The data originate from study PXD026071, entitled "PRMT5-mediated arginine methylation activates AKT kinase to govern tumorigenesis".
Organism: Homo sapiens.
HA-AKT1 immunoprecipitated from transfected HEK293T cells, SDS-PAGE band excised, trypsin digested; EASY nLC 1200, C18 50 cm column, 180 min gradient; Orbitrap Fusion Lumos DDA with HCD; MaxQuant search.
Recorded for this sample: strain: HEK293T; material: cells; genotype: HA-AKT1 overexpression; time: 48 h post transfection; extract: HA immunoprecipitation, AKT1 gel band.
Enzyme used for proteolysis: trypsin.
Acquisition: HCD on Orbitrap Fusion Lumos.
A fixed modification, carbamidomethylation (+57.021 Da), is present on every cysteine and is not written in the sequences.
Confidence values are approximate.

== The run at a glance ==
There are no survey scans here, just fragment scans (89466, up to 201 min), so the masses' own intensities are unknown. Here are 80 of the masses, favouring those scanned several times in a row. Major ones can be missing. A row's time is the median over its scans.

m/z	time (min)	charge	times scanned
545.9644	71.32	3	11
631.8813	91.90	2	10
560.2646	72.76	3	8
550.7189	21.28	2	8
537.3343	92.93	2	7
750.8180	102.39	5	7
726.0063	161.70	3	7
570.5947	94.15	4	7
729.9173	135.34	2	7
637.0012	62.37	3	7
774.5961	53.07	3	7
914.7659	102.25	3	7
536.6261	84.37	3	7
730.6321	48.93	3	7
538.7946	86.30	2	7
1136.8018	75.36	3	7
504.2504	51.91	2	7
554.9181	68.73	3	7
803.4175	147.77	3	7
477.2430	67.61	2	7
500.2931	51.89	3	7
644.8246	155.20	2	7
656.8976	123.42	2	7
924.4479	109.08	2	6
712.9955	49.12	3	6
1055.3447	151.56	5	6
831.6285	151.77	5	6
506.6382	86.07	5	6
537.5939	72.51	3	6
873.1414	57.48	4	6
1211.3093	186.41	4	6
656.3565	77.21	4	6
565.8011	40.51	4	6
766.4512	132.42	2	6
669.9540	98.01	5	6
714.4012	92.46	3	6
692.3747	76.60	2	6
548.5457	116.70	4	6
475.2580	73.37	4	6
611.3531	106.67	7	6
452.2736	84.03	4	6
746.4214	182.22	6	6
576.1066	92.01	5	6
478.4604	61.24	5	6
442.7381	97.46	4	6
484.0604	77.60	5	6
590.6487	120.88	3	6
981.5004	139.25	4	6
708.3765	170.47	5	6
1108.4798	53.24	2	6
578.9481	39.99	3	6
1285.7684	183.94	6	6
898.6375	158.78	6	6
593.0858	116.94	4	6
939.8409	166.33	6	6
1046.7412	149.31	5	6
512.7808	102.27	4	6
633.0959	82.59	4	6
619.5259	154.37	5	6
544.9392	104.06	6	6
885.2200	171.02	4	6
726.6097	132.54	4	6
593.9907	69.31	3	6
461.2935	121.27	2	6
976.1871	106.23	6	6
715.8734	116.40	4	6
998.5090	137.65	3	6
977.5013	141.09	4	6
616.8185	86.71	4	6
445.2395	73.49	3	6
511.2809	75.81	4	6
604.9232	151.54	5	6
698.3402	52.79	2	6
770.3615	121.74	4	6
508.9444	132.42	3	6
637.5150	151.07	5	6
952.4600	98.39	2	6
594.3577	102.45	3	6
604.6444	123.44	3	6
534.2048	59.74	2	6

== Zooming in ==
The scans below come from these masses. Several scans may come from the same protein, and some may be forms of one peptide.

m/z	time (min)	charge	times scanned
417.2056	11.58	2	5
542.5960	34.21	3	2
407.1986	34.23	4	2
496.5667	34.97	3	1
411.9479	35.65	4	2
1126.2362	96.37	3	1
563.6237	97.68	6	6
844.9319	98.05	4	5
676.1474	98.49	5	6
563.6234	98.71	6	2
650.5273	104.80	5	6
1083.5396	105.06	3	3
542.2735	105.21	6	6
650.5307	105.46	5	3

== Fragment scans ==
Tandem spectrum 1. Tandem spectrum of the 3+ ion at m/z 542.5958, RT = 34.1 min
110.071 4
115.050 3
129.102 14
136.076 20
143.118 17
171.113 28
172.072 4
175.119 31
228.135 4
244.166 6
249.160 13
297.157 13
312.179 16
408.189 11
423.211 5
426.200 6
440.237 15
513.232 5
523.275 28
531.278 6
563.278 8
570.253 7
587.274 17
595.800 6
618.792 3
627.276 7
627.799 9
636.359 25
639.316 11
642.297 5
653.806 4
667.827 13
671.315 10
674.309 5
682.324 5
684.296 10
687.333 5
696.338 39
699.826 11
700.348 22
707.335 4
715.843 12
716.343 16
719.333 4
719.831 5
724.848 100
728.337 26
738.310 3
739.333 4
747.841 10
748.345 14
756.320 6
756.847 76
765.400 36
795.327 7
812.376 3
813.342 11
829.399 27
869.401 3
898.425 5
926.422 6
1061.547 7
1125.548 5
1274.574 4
Peak labels: 110.07 imm H | 115.05 int. GG | 143.12 a2 | 171.11 b2 | 172.07 int. GGG | 175.12 y1 | 228.14 b3 | 297.16 int. D[Dehydrated]AK | 312.18 y2 | 423.21 y3-17 | 426.20 int. ED[Dehydrated]AK | 440.24 y3 | 523.28 y4-64 | 531.28 y9-64^2 | 563.28 y9^2 | 587.27 y4 | 595.80 y10-64^2 | 618.79 y10-18^2 | 627.80 y10^2 | 636.36 y5-64 | 639.32 y11-64^2 | 667.83 y12-64^2 | 671.32 y11^2 | 696.34 y13-64^2 | 699.83 y12^2 | 719.33 y13-18^2 | 719.83 y13-18^2+i | 724.85 y14-64^2 | 728.34 y13^2 | 747.84 y14-18^2 | 748.35 y14-18^2+i | 756.85 y14^2 | 765.40 y6-64 | 812.38 y6-17 | 829.40 y6 | 898.43 a10 | 926.42 b10 | 1061.55 y9-64 | 1125.55 y9
Assignment: LGGGSED[Dehydrated]AKEIM[Oxidation]QHR (90%)

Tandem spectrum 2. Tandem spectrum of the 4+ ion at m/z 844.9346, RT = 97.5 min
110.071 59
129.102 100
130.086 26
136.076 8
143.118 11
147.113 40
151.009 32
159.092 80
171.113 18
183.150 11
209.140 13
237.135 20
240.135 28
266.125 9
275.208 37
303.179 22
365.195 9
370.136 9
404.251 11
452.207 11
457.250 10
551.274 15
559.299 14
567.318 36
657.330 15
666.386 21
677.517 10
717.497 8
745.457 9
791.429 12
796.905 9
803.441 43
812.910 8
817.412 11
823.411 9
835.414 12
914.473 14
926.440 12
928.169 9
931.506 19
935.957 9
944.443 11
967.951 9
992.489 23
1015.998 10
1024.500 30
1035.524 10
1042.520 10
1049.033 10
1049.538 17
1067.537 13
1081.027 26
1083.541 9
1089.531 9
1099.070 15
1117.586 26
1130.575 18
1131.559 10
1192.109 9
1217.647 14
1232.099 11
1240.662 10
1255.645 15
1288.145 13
Peak labels: 110.07 imm H | 129.10 y1-18 | 130.09 y1-17 | 136.08 imm Y | 143.12 a2 | 147.11 y1 | 159.09 imm W | 171.11 b2 | 209.14 int. HV-28 | 237.14 int. HV | 266.13 int. QH | 275.21 y2 | 365.20 int. QHV | 404.25 y3 | 452.21 int. WQH | 457.25 y7-18^2 | 551.27 int. VWQH | 559.30 y8^2 | 567.32 y4 | 666.39 y5 | 803.44 y6 | 914.47 y7-17 | 926.44 b10-18 | 931.51 y7 | 944.44 b10 | 1016.00 b19-17^2 | 1024.50 b19^2 | 1081.03 b20^2 | 1117.59 y8 | 1130.58 b21^2
Assignment: LGGGSEDAKEIM[Oxidation]QHRFFAGIVWQHVYEKK (90%)

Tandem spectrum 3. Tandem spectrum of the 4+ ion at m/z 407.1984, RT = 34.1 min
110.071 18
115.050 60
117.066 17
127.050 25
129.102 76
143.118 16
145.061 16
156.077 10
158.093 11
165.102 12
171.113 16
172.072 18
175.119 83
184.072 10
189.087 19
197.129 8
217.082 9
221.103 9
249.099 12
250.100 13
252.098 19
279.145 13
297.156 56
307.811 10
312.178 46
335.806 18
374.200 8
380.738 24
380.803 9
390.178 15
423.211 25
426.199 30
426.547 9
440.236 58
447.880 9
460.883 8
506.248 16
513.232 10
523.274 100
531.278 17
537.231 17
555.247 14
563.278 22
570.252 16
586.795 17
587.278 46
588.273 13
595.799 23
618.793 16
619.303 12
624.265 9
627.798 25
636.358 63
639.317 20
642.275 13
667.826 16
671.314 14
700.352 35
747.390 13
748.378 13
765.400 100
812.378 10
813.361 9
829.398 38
Same neutral mass as scan 1, in a different charge state and at about the same time. Shared peaks include scan 1's y1, y2, y3, y4, y6, y9^2, y10^2 and y11^2.
Peak labels: 110.07 imm H | 143.12 a2 | 158.09 y1-17 | 171.11 b2 | 172.07 int. GGG | 175.12 y1 | 297.16 int. D[Dehydrated]AK | 312.18 y2 | 423.21 y3-17 | 426.20 int. ED[Dehydrated]AK | 440.24 y3 | 447.88 y11^3 | 523.27 y4-64 | 531.28 y9-64^2 | 563.28 y9^2 | 587.28 y4 | 595.80 y10-64^2 | 618.79 y10-18^2 | 627.80 y10^2 | 636.36 y5-64 | 639.32 y11-64^2 | 671.31 y11^2 | 700.35 y5 | 765.40 y6-64 | 812.38 y6-17 | 829.40 y6
Assignment: LGGGSED[Dehydrated]AKEIM[Oxidation]QHR (85%)

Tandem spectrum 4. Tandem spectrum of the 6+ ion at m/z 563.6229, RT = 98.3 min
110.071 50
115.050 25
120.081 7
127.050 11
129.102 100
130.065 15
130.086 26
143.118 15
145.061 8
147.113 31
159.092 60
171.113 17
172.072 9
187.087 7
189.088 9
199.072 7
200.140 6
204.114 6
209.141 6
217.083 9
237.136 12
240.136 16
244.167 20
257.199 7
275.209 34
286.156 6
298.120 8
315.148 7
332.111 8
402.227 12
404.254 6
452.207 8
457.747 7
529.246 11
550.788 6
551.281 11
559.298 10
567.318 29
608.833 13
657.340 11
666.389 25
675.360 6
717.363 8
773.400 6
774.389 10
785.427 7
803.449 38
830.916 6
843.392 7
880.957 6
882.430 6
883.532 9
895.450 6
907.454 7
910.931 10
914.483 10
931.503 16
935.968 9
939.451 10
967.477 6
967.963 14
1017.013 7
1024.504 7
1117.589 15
Same neutral mass as scan 2, in a different charge state. Recurring here: that scan's y2, y3, y4, y5, y6, y7, y8 and y8^2.
Peak labels: 110.07 imm H | 115.05 int. GG | 120.08 imm F | 127.05 int. GS-18 | 129.10 y1-18 | 130.09 y1-17 | 143.12 a2 | 145.06 int. GS | 147.11 y1 | 159.09 imm W | 171.11 b2 | 172.07 int. GGG | 189.09 int. SE-28 | 199.07 int. SE-18 | 200.14 a3 | 209.14 int. HV-28 | 217.08 int. SE | 237.14 int. HV | 257.20 y2-18 | 275.21 y2 | 286.16 int. VW | 315.15 int. WQ | 332.11 int. SED | 402.23 y6^2 | 404.25 y3 | 452.21 int. WQH | 457.75 y7-17^2 | 529.25 int. HVYE | 550.79 y8-17^2 | 551.28 int. VWQH | 559.30 y8^2 | 567.32 y4 | 608.83 y9^2 | 666.39 y5 | 803.45 y6 | 914.48 y7-17 | 931.50 y7 | 1024.50 b19^2 | 1117.59 y8
Assignment: LGGGSEDAKEIM[Oxidation]QHRFFAGIVWQHVYEKK (90%)

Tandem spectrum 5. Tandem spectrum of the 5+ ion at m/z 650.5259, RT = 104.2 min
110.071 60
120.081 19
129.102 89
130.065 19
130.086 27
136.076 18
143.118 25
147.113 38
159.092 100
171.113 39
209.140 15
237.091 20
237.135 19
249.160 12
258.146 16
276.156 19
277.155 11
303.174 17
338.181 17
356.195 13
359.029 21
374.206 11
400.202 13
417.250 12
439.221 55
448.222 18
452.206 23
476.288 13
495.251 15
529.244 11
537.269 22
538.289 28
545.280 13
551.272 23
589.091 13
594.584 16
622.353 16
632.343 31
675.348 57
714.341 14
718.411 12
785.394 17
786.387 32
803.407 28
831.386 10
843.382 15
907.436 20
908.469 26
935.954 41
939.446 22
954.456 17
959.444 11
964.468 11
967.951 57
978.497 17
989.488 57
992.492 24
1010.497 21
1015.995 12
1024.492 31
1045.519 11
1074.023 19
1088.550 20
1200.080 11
Compared with scan 4, this peptide measures about 128.10 Da lighter. Recurring here: scan 4's b2, b19^2 and y1. Shifted by that mass, divided by the ion's charge: that scan's y3 to 276.16 (y2 here), y4 to 439.22 (y3 here), y5 to 538.29 (y4 here), y6 to 675.35 (y5 here), y6^2 to 338.18 (y5^2 here).
Peak labels: 110.07 imm H | 120.08 imm F | 129.10 y1-18 | 130.09 y1-17 | 136.08 imm Y | 143.12 a2 | 147.11 y1 | 159.09 imm W | 171.11 b2 | 209.14 int. HV-28 | 237.14 int. HV | 258.15 y2-18 | 276.16 y2 | 338.18 y5^2 | 400.20 int. HVY | 439.22 y3 | 452.21 int. WQH | 495.25 y7^2 | 529.24 int. HVYE | 538.29 y4 | 551.27 int. VWQH | 675.35 y5 | 785.39 y6-18 | 786.39 y6-17 | 803.41 y6 | 989.49 y7 | 1024.49 b19^2 | 1088.55 y8
Assignment: LGGGSEDAKEIM[Oxidation]QHRFFAGIVWQHVYEK (90%)

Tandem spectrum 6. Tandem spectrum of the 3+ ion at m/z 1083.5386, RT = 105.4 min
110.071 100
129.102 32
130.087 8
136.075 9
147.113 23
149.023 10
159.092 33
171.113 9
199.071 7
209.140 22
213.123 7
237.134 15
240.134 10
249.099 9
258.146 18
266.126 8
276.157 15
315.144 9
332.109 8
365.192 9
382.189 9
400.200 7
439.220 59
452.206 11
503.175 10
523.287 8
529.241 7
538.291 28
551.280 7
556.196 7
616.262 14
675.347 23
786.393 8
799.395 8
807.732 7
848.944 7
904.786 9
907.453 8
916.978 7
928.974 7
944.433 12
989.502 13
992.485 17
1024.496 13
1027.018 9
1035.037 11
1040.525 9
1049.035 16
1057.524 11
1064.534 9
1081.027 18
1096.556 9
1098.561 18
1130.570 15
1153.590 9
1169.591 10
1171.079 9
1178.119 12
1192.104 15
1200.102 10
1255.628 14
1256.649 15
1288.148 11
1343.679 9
Same neutral mass as scan 5, at another charge. The peaks in common include scan 5's b2, b19^2, y1, y2, y3, y4, y5 and y7.
Peak labels: 110.07 imm H | 129.10 y1-18 | 130.09 y1-17 | 136.08 imm Y | 147.11 y1 | 159.09 imm W | 171.11 b2 | 209.14 int. HV-28 | 237.13 int. HV | 258.15 y2-18 | 266.13 int. QH | 276.16 y2 | 315.14 int. WQ | 332.11 int. SED | 365.19 int. QHV | 400.20 int. HVY | 439.22 y3 | 452.21 int. WQH | 529.24 int. HVYE | 538.29 y4 | 551.28 int. VWQH | 616.26 b7 | 675.35 y5 | 786.39 y6-17 | 944.43 b10 | 989.50 y7 | 1024.50 b19^2 | 1057.52 b11 | 1081.03 b20^2 | 1096.56 y17^2 | 1130.57 b21^2
Assignment: LGGGSEDAKEIM[Oxidation]QHRFFAGIVWQHVYEK (90%)

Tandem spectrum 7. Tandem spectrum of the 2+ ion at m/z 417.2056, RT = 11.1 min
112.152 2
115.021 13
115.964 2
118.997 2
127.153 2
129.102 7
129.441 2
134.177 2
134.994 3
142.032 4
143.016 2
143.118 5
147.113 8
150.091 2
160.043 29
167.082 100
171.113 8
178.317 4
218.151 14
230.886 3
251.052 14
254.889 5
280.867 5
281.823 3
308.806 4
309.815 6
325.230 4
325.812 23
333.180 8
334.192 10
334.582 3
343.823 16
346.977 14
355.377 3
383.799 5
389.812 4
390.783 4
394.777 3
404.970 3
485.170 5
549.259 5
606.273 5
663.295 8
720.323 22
Peak labels: 129.10 y1-18 | 143.12 a2 | 147.11 y1 | 171.11 b2 | 218.15 y2 | 333.18 y3 | 549.26 y5 | 606.27 y6 | 663.30 y7 | 720.32 y8
Assignment: LGGGSEDAK (99%)

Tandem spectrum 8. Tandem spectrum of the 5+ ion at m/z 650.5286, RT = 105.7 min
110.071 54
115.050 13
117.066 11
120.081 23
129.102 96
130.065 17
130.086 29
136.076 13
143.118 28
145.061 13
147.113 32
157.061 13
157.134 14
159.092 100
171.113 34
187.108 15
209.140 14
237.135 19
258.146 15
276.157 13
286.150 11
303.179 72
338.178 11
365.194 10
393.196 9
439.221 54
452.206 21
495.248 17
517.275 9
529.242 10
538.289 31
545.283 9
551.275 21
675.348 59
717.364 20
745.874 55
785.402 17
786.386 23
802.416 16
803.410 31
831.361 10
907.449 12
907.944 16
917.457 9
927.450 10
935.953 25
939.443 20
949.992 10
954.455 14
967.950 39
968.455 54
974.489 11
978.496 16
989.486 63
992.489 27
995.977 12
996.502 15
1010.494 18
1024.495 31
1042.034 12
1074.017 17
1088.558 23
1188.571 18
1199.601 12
Same neutral mass as scan 6, at another charge and at about the same time. Shared peaks include scan 6's b2, b19^2, y1, y2, y3, y4, y5 and y7.
Peak labels: 110.07 imm H | 115.05 int. GG | 117.07 int. GS-28 | 120.08 imm F | 129.10 y1-18 | 130.09 y1-17 | 136.08 imm Y | 143.12 a2 | 145.06 int. GS | 147.11 y1 | 159.09 imm W | 171.11 b2 | 209.14 int. HV-28 | 237.14 int. HV | 258.15 y2-18 | 276.16 y2 | 338.18 y5^2 | 365.19 int. QHV | 439.22 y3 | 452.21 int. WQH | 495.25 y7^2 | 529.24 int. HVYE | 538.29 y4 | 551.28 int. VWQH | 675.35 y5 | 785.40 y6-18 | 786.39 y6-17 | 803.41 y6 | 949.99 y15-18^2 | 989.49 y7 | 995.98 b18^2 | 1024.50 b19^2 | 1088.56 y8
Assignment: LGGGSEDAKEIM[Oxidation]QHRFFAGIVWQHVYEK (90%)

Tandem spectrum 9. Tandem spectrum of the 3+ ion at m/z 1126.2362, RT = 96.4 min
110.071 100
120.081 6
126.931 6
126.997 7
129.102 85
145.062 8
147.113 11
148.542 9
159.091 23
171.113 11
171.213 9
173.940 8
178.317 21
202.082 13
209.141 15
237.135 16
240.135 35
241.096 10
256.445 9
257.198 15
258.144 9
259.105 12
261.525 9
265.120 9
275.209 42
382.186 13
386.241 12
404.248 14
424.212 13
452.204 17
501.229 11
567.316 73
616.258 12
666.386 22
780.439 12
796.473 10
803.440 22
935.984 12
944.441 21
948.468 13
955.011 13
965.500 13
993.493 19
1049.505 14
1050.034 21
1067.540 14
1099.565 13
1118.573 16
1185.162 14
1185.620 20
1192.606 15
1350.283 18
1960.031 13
The same neutral mass as scan 4, at another charge, but 2 min earlier. The peaks in common include scan 4's b2, y1, y2, y3, y4, y5 and y6.
Peak labels: 110.07 imm H | 120.08 imm F | 129.10 y1-18 | 145.06 int. GS | 147.11 y1 | 159.09 imm W | 171.11 b2 | 202.08 int. GGS | 209.14 int. HV-28 | 237.14 int. HV | 240.14 int. KE-18 | 257.20 y2-18 | 258.14 int. KE | 259.11 int. GGGS | 275.21 y2 | 386.24 y3-18 | 404.25 y3 | 452.20 int. WQH | 501.23 b6 | 567.32 y4 | 616.26 b7 | 666.39 y5 | 803.44 y6 | 944.44 b10 | 1099.57 y8-18
Assignment: LGGGSEDAKEIM[Oxidation]QHRFFAGIVWQHVYEKK (90%)

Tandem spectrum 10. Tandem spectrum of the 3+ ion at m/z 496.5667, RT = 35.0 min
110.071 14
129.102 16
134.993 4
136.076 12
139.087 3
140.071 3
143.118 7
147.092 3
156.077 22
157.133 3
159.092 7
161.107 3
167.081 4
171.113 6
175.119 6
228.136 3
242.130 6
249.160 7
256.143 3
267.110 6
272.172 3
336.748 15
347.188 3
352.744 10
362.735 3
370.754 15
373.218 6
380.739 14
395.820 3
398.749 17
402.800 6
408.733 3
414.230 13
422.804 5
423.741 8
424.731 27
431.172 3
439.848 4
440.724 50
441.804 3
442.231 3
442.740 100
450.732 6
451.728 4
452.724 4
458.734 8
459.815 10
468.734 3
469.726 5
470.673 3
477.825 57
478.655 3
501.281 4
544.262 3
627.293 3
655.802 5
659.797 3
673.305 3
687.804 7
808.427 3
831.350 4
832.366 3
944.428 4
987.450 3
Compared with scan 1, the neutral mass is about 138.09 Da lighter. Recurring here: scan 1's b2 and b3. Shifted by that mass, divided by the ion's charge: scan 1's y9 to 987.45 (y8 here), y14^2 to 687.80 (y13^2 here).
Peak labels: 110.07 imm H | 143.12 a2 | 156.08 y1 | 171.11 b2 | 228.14 b3 | 267.11 y2-17 | 431.17 y3 | 544.26 y4 | 655.80 y13-64^2 | 673.31 y5 | 687.80 y13^2 | 944.43 b10 | 987.45 y8
Assignment: LGGGSEDAKEIM[Oxidation]QH (90%)

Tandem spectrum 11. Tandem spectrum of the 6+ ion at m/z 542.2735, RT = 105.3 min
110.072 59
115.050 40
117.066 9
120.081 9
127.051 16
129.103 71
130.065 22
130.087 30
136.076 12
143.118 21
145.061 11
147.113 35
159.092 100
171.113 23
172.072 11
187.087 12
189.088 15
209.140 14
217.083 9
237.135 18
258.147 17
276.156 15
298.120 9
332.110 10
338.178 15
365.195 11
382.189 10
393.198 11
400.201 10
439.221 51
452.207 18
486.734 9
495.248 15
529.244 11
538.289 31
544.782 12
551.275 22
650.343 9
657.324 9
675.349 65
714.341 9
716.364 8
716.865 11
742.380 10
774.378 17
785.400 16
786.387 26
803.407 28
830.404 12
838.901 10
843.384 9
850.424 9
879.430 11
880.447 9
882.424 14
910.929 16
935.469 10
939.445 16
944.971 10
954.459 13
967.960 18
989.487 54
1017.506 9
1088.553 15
Same neutral mass as scan 6, at another charge and at about the same time. The peaks in common include that scan's b2, y1, y2, y3, y4, y5 and y7.
Peak labels: 110.07 imm H | 115.05 int. GG | 117.07 int. GS-28 | 120.08 imm F | 127.05 int. GS-18 | 129.10 y1-18 | 130.09 y1-17 | 136.08 imm Y | 143.12 a2 | 145.06 int. GS | 147.11 y1 | 159.09 imm W | 171.11 b2 | 172.07 int. GGG | 189.09 int. SE-28 | 209.14 int. HV-28 | 217.08 int. SE | 237.14 int. HV | 258.15 y2-18 | 276.16 y2 | 332.11 int. SED | 338.18 y5^2 | 365.20 int. QHV | 393.20 y6-18^2 | 400.20 int. HVY | 439.22 y3 | 452.21 int. WQH | 486.73 y7-17^2 | 495.25 y7^2 | 529.24 int. HVYE | 538.29 y4 | 544.78 y8^2 | 551.28 int. VWQH | 675.35 y5 | 785.40 y6-18 | 786.39 y6-17 | 803.41 y6 | 989.49 y7 | 1088.55 y8
Assignment: LGGGSEDAKEIM[Oxidation]QHRFFAGIVWQHVYEK (90%)

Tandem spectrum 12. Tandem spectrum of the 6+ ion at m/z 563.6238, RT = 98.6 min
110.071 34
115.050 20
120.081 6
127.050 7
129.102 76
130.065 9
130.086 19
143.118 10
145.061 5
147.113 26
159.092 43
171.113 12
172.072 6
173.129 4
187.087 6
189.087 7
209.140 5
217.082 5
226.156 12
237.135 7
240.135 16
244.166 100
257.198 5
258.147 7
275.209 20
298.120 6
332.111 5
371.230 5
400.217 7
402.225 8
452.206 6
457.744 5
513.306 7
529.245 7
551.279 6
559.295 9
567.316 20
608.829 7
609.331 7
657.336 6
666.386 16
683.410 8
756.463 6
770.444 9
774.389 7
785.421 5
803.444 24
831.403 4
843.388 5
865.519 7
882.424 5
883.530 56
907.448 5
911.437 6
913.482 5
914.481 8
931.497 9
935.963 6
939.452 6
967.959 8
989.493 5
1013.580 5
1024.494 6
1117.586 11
Same precursor as scan 4 and at about the same time. The peaks in common include scan 4's y4, y5, y6, y6^2, y7, y8, y8^2 and y9^2.
Peak labels: 110.07 imm H | 120.08 imm F | 129.10 y1-18 | 130.09 y1-17 | 143.12 a2 | 147.11 y1 | 159.09 imm W | 171.11 b2 | 172.07 int. GGG | 257.20 y2-18 | 275.21 y2 | 332.11 int. SED | 371.23 int. KEI | 402.23 y6^2 | 452.21 int. WQH | 457.74 y7-17^2 | 529.25 int. HVYE | 551.28 int. VWQH | 559.30 y8^2 | 567.32 y4 | 608.83 y9^2 | 609.33 y9^2+i | 666.39 y5 | 803.44 y6 | 913.48 y7-18 | 914.48 y7-17 | 931.50 y7 | 1024.49 b19^2 | 1117.59 y8
Assignment: LGGGSEDAKEIM[Oxidation]QHRFFAGIVWQHVYEKK (90%)

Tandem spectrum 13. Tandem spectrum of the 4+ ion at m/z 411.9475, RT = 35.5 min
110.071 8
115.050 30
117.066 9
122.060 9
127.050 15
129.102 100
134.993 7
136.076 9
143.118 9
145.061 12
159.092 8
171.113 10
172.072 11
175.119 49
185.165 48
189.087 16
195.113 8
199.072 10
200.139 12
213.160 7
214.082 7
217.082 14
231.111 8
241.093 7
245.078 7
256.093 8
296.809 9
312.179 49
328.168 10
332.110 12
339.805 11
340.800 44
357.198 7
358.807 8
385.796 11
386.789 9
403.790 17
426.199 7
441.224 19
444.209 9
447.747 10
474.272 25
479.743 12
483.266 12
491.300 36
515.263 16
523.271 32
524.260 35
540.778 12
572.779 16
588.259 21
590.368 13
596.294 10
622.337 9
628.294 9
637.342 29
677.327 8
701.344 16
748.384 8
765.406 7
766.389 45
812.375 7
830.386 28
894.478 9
Compared with scan 1, this peptide measures about 19.00 Da heavier. Recurring here: that scan's b2, y1 and y2. Shifted by that mass, divided by the ion's charge: scan 1's y9^2 to 572.78.
Peak labels: 110.07 imm H | 143.12 a2 | 171.11 b2 | 172.07 int. GGG | 175.12 y1 | 200.14 a3 | 312.18 y2 | 332.11 int. SED | 441.22 y3 | 444.21 int. EDAK | 447.75 y7-64^2 | 479.74 y7^2 | 483.27 y8-64^2 | 515.26 y8^2 | 524.26 y4-64 | 540.78 y9-64^2 | 572.78 y9^2 | 588.26 y4 | 628.29 y10-18^2 | 637.34 y5-64 | 701.34 y5 | 766.39 y6-64 | 812.38 y6-18 | 830.39 y6 | 894.48 y7-64
Assignment: LGGGSEDAKEIM[Oxidation]Q[Deamidated]HR (99%)

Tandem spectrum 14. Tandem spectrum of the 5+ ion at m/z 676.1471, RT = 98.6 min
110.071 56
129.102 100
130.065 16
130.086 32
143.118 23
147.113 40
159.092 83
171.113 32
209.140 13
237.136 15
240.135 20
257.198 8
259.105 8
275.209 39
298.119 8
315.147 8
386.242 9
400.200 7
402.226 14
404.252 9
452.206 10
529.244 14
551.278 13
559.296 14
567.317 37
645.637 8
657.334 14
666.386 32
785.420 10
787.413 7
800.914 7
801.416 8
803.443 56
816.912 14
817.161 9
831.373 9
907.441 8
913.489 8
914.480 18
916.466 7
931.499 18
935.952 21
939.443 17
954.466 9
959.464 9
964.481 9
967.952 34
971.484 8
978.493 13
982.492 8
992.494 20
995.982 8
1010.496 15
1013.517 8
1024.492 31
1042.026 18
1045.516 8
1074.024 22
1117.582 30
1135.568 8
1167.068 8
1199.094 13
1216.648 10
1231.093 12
The same neutral mass as scan 12, in a different charge state and at about the same time. The peaks in common include scan 12's y2, y4, y5, y6, y6^2, y7, y8 and y8^2.
Peak labels: 110.07 imm H | 129.10 y1-18 | 130.09 y1-17 | 143.12 a2 | 147.11 y1 | 159.09 imm W | 171.11 b2 | 209.14 int. HV-28 | 237.14 int. HV | 257.20 y2-18 | 259.11 int. GGGS | 275.21 y2 | 315.15 int. WQ | 386.24 y3-18 | 400.20 int. HVY | 402.23 y6^2 | 404.25 y3 | 452.21 int. WQH | 529.24 int. HVYE | 551.28 int. VWQH | 559.30 y8^2 | 567.32 y4 | 666.39 y5 | 803.44 y6 | 913.49 y7-18 | 914.48 y7-17 | 931.50 y7 | 995.98 b18^2 | 1024.49 b19^2 | 1117.58 y8 | 1216.65 y9
Assignment: LGGGSEDAKEIM[Oxidation]QHRFFAGIVWQHVYEKK (90%)

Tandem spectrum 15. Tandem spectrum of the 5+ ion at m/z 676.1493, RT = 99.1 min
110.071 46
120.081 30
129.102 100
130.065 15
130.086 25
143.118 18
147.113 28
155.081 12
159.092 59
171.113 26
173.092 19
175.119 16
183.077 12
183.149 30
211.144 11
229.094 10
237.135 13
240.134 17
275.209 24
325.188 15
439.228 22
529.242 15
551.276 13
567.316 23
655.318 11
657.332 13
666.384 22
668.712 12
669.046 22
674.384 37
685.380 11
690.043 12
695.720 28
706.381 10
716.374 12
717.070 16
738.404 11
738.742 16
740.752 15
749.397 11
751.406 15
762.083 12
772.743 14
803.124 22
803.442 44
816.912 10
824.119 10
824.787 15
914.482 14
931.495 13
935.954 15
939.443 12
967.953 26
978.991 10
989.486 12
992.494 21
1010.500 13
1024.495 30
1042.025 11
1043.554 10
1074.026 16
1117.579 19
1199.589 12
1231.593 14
The same neutral mass as scan 2, at another charge, but 2 min later. The peaks in common include that scan's b19^2, y1, y2, y4, y5, y6, y7 and y8.
Peak labels: 110.07 imm H | 120.08 imm F | 129.10 y1-18 | 130.09 y1-17 | 143.12 a2 | 147.11 y1 | 159.09 imm W | 171.11 b2 | 275.21 y2 | 529.24 int. HVYE | 551.28 int. VWQH | 567.32 y4 | 666.38 y5 | 803.44 y6 | 914.48 y7-17 | 931.50 y7 | 1024.50 b19^2 | 1117.58 y8
Assignment: LGGGSEDAKEIM[Oxidation]QHRFFAGIVWQHVYEKK (90%)

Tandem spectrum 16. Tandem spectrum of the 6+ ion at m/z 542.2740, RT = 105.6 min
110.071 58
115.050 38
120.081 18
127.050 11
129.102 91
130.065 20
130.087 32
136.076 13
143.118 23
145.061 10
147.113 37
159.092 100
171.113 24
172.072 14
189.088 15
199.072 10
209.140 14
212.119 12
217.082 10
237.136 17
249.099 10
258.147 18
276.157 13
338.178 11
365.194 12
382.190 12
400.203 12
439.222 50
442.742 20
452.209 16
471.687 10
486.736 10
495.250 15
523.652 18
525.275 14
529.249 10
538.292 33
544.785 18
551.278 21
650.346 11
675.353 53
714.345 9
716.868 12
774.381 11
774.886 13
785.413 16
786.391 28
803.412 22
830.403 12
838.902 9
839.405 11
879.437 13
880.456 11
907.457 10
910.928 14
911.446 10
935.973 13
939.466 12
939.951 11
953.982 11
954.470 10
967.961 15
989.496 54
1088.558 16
The same precursor as scan 11 and at about the same time. Shared peaks include that scan's y4, y5, y5^2, y6, y7, y7^2, y8 and y8^2.
Peak labels: 110.07 imm H | 115.05 int. GG | 120.08 imm F | 127.05 int. GS-18 | 129.10 y1-18 | 130.09 y1-17 | 136.08 imm Y | 143.12 a2 | 145.06 int. GS | 147.11 y1 | 159.09 imm W | 171.11 b2 | 172.07 int. GGG | 189.09 int. SE-28 | 199.07 int. SE-18 | 209.14 int. HV-28 | 217.08 int. SE | 237.14 int. HV | 258.15 y2-18 | 276.16 y2 | 338.18 y5^2 | 365.19 int. QHV | 400.20 int. HVY | 439.22 y3 | 452.21 int. WQH | 486.74 y7-17^2 | 495.25 y7^2 | 529.25 int. HVYE | 538.29 y4 | 544.79 y8^2 | 551.28 int. VWQH | 675.35 y5 | 786.39 y6-17 | 803.41 y6 | 989.50 y7 | 1088.56 y8
Assignment: LGGGSEDAKEIM[Oxidation]QHRFFAGIVWQHVYEK (90%)

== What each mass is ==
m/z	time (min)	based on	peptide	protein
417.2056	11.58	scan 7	LGGGSEDAK	AKT1
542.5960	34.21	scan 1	LGGGSED[Dehydrated]AKEIM[Oxidation]QHR	AKT1
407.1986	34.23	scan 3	LGGGSED[Dehydrated]AKEIM[Oxidation]QHR	AKT1
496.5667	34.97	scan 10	LGGGSEDAKEIM[Oxidation]QH	AKT1
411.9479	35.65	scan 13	LGGGSEDAKEIM[Oxidation]Q[Deamidated]HR	AKT1
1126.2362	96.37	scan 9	LGGGSEDAKEIM[Oxidation]QHRFFAGIVWQHVYEKK	AKT1
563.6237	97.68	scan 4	LGGGSEDAKEIM[Oxidation]QHRFFAGIVWQHVYEKK	AKT1
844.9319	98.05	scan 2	LGGGSEDAKEIM[Oxidation]QHRFFAGIVWQHVYEKK	AKT1
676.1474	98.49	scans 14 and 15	LGGGSEDAKEIM[Oxidation]QHRFFAGIVWQHVYEKK	AKT1
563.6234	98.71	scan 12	LGGGSEDAKEIM[Oxidation]QHRFFAGIVWQHVYEKK	AKT1
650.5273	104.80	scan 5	LGGGSEDAKEIM[Oxidation]QHRFFAGIVWQHVYEK	AKT1
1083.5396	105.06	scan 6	LGGGSEDAKEIM[Oxidation]QHRFFAGIVWQHVYEK	AKT1
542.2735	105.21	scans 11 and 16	LGGGSEDAKEIM[Oxidation]QHRFFAGIVWQHVYEK	AKT1
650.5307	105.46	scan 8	LGGGSEDAKEIM[Oxidation]QHRFFAGIVWQHVYEK	AKT1

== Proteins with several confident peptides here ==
- Scans 1, 2, 3, 4, 5, 6, 7, 8, 9, 10, 11, 12, 13, 14, 15 and 16: 5 peptides of RAC-alpha serine/threonine-protein kinase (AKT1, P31749). These scans cover residues 392-420 of its 480 residues.